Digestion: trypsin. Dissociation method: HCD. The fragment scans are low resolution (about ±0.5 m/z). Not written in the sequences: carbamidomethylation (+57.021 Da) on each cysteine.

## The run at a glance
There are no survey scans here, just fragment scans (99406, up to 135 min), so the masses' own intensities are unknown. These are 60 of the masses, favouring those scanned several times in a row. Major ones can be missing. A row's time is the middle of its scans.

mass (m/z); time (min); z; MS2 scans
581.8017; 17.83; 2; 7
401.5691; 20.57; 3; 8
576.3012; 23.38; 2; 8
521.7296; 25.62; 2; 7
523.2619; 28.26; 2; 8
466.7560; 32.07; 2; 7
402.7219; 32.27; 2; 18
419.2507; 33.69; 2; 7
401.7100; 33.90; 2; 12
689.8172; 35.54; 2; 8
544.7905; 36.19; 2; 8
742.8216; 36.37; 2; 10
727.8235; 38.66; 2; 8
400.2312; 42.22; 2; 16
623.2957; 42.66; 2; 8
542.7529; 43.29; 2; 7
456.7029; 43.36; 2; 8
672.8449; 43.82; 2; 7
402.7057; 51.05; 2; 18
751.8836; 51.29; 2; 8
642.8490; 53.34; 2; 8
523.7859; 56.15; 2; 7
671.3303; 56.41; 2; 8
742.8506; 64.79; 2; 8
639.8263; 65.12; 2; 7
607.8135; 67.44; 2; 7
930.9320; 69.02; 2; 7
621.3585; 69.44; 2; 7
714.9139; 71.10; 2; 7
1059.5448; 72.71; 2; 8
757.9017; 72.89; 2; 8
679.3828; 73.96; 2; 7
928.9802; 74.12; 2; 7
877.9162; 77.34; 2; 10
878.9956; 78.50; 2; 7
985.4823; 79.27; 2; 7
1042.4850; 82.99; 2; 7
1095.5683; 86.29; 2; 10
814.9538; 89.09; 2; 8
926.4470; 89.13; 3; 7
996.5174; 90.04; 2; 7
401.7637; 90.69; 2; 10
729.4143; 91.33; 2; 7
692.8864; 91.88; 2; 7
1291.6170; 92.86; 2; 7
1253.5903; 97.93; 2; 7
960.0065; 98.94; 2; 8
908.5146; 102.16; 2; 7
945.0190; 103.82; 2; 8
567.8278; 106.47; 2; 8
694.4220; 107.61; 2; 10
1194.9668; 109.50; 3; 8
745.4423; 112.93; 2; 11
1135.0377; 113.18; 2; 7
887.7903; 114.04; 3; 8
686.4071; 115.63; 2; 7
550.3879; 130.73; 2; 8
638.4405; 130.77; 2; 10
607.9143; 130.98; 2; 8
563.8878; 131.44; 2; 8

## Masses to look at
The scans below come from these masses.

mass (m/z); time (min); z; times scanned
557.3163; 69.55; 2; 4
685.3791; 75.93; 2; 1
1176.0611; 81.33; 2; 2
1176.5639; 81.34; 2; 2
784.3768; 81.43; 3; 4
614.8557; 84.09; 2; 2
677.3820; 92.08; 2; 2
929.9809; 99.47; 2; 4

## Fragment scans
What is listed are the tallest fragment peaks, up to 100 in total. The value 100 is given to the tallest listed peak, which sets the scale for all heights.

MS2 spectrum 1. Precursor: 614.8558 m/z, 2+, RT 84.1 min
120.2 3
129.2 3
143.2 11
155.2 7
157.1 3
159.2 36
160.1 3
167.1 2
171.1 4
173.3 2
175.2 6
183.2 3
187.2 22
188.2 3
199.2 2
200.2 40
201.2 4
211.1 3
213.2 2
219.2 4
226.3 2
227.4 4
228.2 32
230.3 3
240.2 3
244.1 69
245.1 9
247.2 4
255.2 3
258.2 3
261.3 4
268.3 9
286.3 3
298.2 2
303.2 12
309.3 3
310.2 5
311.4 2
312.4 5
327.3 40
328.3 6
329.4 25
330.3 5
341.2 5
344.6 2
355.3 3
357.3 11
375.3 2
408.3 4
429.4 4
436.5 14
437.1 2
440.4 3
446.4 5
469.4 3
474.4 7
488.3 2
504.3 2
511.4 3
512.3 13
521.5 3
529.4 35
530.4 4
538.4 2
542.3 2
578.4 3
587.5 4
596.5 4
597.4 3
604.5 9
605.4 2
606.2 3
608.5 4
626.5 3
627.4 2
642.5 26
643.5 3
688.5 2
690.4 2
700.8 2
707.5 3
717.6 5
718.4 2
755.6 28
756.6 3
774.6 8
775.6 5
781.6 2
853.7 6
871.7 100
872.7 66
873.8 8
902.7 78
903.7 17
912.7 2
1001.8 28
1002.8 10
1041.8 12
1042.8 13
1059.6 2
Putative IDs:
1. NLVFIIPEQR (confidence 99%)
Explained peaks: y1 175.2 | y2 303.2 | y4 529.4 | y5 642.5 | y6 755.6 | y7 902.7 | y8 1001.8 | b2 228.2 | b3 327.3 | b4 474.4 | b5 587.5 | y2-NH3 286.3 | y4-H2O 511.4 | y4-NH3 512.3 | b3-H2O 309.3 | b3-NH3 310.2 | a2 200.2 | a4 446.4 | F immonium 120.2 | y4 isotope 530.4 | y5 isotope 643.5 | y6 isotope 756.6 | y7 isotope 903.7 | y8 isotope 1002.8

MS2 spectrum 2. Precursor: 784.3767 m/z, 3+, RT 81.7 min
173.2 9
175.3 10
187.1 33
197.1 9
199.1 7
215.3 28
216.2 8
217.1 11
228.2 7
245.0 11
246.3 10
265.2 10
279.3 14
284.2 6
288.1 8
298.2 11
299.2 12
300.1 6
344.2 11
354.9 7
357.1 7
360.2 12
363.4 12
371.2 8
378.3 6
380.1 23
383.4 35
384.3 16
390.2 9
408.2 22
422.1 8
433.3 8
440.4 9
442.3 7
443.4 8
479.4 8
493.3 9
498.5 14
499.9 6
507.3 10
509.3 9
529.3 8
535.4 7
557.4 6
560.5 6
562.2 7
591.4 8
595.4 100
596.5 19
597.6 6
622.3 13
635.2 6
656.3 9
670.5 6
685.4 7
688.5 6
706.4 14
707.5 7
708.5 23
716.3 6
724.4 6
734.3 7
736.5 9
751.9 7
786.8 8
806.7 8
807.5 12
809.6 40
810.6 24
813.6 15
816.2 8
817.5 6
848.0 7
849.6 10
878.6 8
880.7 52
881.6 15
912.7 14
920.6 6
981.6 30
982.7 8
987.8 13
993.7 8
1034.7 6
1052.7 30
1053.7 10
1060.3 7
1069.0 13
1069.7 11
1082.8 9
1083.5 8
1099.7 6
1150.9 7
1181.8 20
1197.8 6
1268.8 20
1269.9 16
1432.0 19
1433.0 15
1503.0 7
Putative IDs:
1. LTYDEVQAYSEATATLPDHAR (confidence 99%)
Explained peaks: y1 175.3 | y2 246.3 | y3 383.4 | y4 498.5 | y5 595.4 | y6 708.5 | y6++ 354.9 | y7 809.6 | y8 880.7 | y9 981.6 | y10 1052.7 | y11 1181.8 | y11++ 591.4 | y12 1268.8 | y12++ 635.2 | y13 1432.0 | y14 1503.0 | y14++ 751.9 | y15++ 816.2 | y18++ 987.8 | b2 215.3 | b3 378.3 | b4 493.3 | b5 622.3 | b7 849.6 | b8 920.6 | b9 1083.5 | b13++ 736.5 | y2-H2O 228.2 | y10-H2O 1034.7 | b15-H2O++ 813.6 | a2 187.1 | y5 isotope 596.5 | y7 isotope 810.6 | y8 isotope 881.6 | y9 isotope 982.7 | y12 isotope 1269.9 | y13 isotope 1433.0

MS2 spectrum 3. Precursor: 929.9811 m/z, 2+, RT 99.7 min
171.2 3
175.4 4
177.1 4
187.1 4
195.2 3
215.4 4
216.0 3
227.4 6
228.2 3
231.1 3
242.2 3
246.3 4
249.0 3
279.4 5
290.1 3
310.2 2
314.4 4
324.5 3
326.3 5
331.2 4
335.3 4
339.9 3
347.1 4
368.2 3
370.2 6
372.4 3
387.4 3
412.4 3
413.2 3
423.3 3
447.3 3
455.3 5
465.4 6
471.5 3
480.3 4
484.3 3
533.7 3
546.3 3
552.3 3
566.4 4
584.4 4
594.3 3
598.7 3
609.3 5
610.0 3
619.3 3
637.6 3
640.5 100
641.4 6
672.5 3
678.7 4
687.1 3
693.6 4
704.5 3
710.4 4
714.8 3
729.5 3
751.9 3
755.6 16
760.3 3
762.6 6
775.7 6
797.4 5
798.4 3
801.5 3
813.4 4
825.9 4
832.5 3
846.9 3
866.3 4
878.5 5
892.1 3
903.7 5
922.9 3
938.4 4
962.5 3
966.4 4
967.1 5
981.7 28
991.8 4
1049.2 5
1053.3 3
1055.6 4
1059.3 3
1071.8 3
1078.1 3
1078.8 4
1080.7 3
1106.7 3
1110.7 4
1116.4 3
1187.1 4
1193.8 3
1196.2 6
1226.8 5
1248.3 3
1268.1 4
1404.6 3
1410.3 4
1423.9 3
Putative IDs:
1. GSGADYDLVILDPPSLAR (confidence 90%)
Explained peaks: y1 175.4 | y2 246.3 | y6 640.5 | y7 755.6 | y9 981.7 | y10 1080.7 | y11 1193.8 | b9 878.5 | b5-H2O 370.2 | y6 isotope 641.4

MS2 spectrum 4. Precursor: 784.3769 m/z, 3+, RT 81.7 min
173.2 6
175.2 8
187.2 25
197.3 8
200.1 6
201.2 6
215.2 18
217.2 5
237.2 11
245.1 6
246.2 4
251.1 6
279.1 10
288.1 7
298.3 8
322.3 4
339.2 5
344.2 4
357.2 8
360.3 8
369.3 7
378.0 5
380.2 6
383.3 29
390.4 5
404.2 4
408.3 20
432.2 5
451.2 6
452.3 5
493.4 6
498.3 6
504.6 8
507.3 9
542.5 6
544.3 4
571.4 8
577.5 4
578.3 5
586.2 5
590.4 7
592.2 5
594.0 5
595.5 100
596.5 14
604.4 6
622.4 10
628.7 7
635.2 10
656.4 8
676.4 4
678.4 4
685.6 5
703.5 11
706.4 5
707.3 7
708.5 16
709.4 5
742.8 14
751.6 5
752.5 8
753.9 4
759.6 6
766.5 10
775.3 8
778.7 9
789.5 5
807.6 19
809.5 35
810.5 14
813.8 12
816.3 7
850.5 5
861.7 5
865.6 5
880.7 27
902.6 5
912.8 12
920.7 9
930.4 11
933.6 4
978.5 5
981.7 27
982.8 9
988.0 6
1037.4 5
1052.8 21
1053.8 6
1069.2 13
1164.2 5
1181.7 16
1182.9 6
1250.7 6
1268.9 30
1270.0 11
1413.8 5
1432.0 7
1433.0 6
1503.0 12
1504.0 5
Same precursor as scan 2 and at about the same time. Recurring here: scan 2's y9, y10, y11, y12, y12++, y13, y14 and y15++.
Putative IDs:
1. LTYDEVQAYSEATATLPDHAR (confidence 99%)
Explained peaks: y1 175.2 | y3 383.3 | y4 498.3 | y5 595.5 | y6 708.5 | y7 809.5 | y8 880.7 | y9 981.7 | y10 1052.8 | y11 1181.7 | y12 1268.9 | y12++ 635.2 | y13 1432.0 | y14 1503.0 | y15++ 816.3 | y16++ 865.6 | y17++ 930.4 | y19++ 1069.2 | b2 215.2 | b4 493.4 | b5 622.4 | b8 920.7 | b2-H2O 197.3 | b6-H2O 703.5 | b8-H2O 902.6 | b15-H2O++ 813.8 | a2 187.2 | prec-H2O+++ 778.7 | y5 isotope 596.5 | y6 isotope 709.4 | y7 isotope 810.5 | y9 isotope 982.8 | y11 isotope 1182.9 | y12 isotope 1270.0 | y13 isotope 1433.0 | y14 isotope 1504.0

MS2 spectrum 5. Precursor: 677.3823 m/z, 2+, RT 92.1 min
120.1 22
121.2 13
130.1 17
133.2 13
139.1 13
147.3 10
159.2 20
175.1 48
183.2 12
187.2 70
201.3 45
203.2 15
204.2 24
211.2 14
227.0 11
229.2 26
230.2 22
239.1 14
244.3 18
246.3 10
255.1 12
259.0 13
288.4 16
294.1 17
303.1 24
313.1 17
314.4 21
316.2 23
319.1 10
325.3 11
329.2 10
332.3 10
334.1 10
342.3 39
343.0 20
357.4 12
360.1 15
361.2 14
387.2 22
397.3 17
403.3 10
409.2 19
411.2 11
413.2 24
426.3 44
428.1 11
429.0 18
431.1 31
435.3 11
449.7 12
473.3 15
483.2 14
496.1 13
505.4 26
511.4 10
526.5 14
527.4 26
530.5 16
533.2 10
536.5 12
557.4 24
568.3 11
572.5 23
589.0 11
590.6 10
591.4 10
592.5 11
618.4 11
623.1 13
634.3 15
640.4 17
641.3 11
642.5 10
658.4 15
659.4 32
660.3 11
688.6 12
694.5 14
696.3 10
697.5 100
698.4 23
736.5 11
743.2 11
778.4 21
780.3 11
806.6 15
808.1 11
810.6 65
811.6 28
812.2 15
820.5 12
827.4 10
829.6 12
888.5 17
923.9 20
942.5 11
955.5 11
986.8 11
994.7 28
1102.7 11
Putative IDs:
1. EVMALLGLTPGPR (confidence 99%)
Explained peaks: y1 175.1 | y3 329.2 | y4 426.3 | y5 527.4 | y6 640.4 | y7 697.5 | y8 810.6 | y10 994.7 | b2 229.2 | b3 360.1 | b4 431.1 | b8 827.4 | b2-H2O 211.2 | b3-H2O 342.3 | b4-H2O 413.2 | b5-H2O 526.5 | b7-H2O 696.3 | a2 201.3 | a3 332.3 | a4 403.3 | y7 isotope 698.4 | y8 isotope 811.6

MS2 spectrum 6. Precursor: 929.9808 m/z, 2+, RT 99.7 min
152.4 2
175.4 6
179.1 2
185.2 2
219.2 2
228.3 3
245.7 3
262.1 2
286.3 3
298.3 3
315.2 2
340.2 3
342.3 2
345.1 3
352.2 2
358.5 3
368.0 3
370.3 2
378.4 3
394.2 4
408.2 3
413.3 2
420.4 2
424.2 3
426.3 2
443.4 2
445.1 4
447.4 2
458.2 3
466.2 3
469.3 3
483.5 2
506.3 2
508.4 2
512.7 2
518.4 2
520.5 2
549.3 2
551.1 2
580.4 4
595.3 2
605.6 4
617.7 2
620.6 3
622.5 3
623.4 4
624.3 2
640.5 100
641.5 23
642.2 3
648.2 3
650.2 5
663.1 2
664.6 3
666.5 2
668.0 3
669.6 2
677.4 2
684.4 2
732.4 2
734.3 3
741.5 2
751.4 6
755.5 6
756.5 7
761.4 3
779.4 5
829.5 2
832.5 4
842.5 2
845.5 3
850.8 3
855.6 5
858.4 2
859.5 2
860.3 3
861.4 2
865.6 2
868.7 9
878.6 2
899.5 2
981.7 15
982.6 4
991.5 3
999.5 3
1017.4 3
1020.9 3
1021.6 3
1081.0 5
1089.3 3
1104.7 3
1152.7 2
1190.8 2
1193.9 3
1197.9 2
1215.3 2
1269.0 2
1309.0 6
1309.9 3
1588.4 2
Same precursor as scan 3 and at about the same time. The peaks in common include that scan's b9, y1, y6, y7, y9 and y11.
Putative IDs:
1. GSGADYDLVILDPPSLAR (confidence 99%)
Explained peaks: y1 175.4 | y6 640.5 | y7 755.5 | y8 868.7 | y9 981.7 | y11 1193.9 | y12 1309.0 | b8 779.4 | b9 878.6 | b10 991.5 | b11 1104.7 | y2-H2O 228.3 | y3-NH3 342.3 | y6-H2O 622.5 | b5-H2O 370.3 | b8-H2O 761.4 | y6 isotope 641.5 | y9 isotope 982.6 | y12 isotope 1309.9

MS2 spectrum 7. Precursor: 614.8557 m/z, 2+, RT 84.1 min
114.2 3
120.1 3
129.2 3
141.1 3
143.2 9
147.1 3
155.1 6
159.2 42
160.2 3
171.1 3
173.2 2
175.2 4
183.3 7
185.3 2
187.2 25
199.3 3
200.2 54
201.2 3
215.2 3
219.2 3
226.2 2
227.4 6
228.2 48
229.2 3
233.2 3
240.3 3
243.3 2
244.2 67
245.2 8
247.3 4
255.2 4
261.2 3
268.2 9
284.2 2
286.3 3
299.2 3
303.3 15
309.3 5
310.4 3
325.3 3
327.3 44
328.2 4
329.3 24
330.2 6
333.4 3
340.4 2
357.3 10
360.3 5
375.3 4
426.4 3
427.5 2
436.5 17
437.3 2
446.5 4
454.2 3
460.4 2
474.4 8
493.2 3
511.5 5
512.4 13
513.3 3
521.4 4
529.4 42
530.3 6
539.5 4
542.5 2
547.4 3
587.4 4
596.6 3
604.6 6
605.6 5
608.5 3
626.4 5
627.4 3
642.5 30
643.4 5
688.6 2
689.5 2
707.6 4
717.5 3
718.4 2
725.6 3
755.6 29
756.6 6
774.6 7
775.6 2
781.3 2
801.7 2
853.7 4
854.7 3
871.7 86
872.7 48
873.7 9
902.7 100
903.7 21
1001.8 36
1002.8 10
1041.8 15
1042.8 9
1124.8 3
The same precursor as scan 1 and at about the same time. Shared peaks include that scan's b5, y1, y2, y4, y5, y6, y7 and y8.
Putative IDs:
1. NLVFIIPEQR (confidence 99%)
Explained peaks: y1 175.2 | y2 303.3 | y4 529.4 | y5 642.5 | y6 755.6 | y7 902.7 | y8 1001.8 | b2 228.2 | b3 327.3 | b4 474.4 | b5 587.4 | y2-NH3 286.3 | y4-H2O 511.5 | y4-NH3 512.4 | b3-H2O 309.3 | a2 200.2 | a4 446.5 | F immonium 120.1 | y4-NH3 isotope 513.3 | y4 isotope 530.3 | y5 isotope 643.4 | y6 isotope 756.6 | y7 isotope 903.7 | y8 isotope 1002.8

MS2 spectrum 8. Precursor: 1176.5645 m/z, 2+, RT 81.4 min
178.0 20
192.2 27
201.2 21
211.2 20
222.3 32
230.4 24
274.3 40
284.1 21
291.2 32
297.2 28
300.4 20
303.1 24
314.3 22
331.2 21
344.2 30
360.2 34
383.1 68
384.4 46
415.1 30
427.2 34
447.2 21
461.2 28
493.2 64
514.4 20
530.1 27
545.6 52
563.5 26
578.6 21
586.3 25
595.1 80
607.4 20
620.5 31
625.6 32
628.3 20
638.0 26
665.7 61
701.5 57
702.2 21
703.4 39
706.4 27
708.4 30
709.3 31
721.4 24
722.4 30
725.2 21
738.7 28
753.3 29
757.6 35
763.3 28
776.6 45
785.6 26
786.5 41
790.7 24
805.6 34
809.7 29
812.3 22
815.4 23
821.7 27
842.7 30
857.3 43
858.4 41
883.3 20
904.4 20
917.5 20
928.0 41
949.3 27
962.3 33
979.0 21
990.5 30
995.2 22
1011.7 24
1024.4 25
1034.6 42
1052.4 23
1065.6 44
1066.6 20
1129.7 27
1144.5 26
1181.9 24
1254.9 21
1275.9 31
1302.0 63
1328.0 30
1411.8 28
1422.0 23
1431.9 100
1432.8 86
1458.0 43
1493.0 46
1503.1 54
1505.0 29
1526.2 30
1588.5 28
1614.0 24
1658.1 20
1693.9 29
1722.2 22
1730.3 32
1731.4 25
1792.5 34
Putative IDs:
1. LTYDEVQAYSEATATLPDHAR via the M+1 peak (confidence 99%)
Explained peaks: y3 383.1 | y5 595.1 | y6 708.4 | y10 1052.4 | y13 1431.9 | b4 493.2 | b6 721.4 | b3-H2O 360.2 | b6-H2O 703.4 | b9-H2O 1065.6 | b9-H2O isotope 1066.6 | y13 isotope 1432.8

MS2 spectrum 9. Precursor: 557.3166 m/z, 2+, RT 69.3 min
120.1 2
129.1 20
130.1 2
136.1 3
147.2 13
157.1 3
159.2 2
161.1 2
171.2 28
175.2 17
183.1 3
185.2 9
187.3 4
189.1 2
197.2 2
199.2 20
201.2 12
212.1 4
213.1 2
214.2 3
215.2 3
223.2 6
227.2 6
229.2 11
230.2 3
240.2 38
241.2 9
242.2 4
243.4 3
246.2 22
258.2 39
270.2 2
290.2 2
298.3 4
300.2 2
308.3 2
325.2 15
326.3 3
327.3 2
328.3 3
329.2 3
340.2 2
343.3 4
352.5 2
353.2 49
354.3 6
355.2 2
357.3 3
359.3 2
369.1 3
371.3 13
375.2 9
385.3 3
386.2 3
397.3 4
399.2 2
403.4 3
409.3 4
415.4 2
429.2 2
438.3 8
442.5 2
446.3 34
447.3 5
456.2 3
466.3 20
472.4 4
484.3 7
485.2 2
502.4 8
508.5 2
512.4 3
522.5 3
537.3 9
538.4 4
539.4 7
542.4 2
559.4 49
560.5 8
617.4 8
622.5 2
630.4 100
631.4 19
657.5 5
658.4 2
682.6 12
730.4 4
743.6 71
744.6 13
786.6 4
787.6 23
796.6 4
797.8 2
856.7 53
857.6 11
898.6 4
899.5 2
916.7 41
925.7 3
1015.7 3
Putative IDs:
1. EQLLALAEAR (confidence 99%)
Explained peaks: y1 175.2 | y2 246.2 | y3 375.2 | y4 446.3 | y5 559.4 | y6 630.4 | y7 743.6 | y8 856.7 | b2 258.2 | b3 371.3 | y1-H2O 157.1 | y2-NH3 229.2 | y3-H2O 357.3 | y5-NH3 542.4 | b2-H2O 240.2 | b3-H2O 353.2 | b4-H2O 466.3 | b5-H2O 537.3 | a3 343.3 | y4 isotope 447.3 | y5 isotope 560.5 | y6 isotope 631.4 | y7 isotope 744.6 | y8 isotope 857.6

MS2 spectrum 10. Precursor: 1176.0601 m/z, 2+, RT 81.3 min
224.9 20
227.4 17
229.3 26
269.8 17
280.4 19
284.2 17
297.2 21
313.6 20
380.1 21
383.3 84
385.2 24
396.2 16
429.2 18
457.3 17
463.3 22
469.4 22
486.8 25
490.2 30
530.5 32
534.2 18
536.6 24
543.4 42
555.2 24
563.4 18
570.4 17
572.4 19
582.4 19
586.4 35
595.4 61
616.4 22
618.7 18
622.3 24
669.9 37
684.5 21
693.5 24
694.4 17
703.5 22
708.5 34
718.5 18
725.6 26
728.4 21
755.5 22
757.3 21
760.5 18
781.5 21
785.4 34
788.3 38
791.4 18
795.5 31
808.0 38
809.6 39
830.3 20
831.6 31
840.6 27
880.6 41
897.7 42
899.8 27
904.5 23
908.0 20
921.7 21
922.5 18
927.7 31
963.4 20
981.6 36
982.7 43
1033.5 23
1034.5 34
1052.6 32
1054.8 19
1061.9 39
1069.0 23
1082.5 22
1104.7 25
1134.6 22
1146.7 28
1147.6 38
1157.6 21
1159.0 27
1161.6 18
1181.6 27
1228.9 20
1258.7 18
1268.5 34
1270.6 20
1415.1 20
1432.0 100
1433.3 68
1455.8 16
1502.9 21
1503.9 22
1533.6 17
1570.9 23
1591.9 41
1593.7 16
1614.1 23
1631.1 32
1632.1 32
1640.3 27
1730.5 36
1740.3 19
The same neutral mass as scan 2, at another charge and at about the same time. Recurring here: scan 2's y7, y8, y9, y10, y11, y12, y13 and y14.
Putative IDs:
1. LTYDEVQAYSEATATLPDHAR (confidence 99%)
Explained peaks: y3 383.3 | y5 595.4 | y6 708.5 | y7 809.6 | y8 880.6 | y9 981.6 | y10 1052.6 | y11 1181.6 | y12 1268.5 | y13 1432.0 | y14 1502.9 | y15 1631.1 | b5 622.3 | y2-NH3 229.3 | y7-H2O 791.4 | b6-H2O 703.5 | a6 693.5 | y14 isotope 1503.9 | y15 isotope 1632.1

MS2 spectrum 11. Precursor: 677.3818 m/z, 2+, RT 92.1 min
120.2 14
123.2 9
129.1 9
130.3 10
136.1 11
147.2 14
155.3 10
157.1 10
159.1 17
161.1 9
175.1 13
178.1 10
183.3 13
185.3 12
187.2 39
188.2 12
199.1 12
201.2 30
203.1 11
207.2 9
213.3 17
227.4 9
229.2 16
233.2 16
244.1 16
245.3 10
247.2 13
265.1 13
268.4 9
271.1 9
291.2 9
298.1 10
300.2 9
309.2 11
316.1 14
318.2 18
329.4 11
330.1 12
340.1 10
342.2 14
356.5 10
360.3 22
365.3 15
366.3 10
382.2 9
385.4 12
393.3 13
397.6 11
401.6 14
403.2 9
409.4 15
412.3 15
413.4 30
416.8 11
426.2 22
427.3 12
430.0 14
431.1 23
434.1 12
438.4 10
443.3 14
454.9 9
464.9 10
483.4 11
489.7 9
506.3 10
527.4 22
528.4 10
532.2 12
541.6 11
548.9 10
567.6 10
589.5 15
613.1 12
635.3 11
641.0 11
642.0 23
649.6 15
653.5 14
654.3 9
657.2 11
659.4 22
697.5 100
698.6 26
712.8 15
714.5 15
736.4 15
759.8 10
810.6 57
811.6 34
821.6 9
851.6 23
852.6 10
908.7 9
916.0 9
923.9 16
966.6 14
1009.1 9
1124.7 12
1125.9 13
Same precursor as scan 5 and at about the same time. The peaks in common include scan 5's b3, b4, y1, y3, y4, y5, y7 and y8.
Putative IDs:
1. EVMALLGLTPGPR (confidence 99%)
Explained peaks: y1 175.1 | y3 329.4 | y4 426.2 | y5 527.4 | y7 697.5 | y8 810.6 | y11 1125.9 | b2 229.2 | b3 360.3 | b4 431.1 | b7 714.5 | b3-H2O 342.2 | b4-H2O 413.4 | a2 201.2 | a4 403.2 | y5 isotope 528.4 | y7 isotope 698.6 | y8 isotope 811.6

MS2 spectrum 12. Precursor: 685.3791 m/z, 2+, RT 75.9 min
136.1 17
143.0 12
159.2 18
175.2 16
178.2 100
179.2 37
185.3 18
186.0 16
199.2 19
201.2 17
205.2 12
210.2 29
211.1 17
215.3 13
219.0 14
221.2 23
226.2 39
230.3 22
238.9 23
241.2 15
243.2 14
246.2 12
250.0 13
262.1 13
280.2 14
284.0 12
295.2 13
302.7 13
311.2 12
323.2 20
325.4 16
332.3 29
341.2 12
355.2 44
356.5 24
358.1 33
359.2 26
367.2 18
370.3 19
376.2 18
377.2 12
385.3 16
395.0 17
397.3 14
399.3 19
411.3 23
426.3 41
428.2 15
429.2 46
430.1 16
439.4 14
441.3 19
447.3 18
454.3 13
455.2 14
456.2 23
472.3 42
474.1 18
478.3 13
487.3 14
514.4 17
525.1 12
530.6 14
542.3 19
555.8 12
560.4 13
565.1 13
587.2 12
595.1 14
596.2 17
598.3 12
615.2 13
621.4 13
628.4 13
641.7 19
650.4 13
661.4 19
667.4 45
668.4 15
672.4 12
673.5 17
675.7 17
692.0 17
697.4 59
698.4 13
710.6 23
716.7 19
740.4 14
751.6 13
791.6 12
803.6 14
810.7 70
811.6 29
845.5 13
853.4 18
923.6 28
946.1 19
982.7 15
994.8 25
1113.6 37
Relative to scan 5, the neutral mass is about 15.99 Da heavier. Shared peaks include scan 5's y1, y4, y7, y8 and y10. Moved by the same mass: scan 5's b3 to 376.2, b4 to 447.3.
Putative IDs:
1. EVM(ox)ALLGLTPGPR (confidence 99%)
Explained peaks: y1 175.2 | y4 426.3 | y7 697.4 | y8 810.7 | y9 923.6 | y10 994.8 | b3 376.2 | b4 447.3 | b5 560.4 | b6 673.5 | b3-H2O 358.1 | b4-H2O 429.2 | b5-H2O 542.3 | a2 201.2 | b4-H2O isotope 430.1 | y7 isotope 698.4 | y8 isotope 811.6

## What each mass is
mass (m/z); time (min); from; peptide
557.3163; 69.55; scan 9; EQLLALAEAR
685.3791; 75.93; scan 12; EVM(ox)ALLGLTPGPR
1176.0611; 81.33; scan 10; LTYDEVQAYSEATATLPDHAR
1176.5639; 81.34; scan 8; LTYDEVQAYSEATATLPDHAR via the M+1 peak
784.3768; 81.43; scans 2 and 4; LTYDEVQAYSEATATLPDHAR
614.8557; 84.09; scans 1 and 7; NLVFIIPEQR
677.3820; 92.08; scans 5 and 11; EVMALLGLTPGPR
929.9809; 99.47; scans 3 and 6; GSGADYDLVILDPPSLAR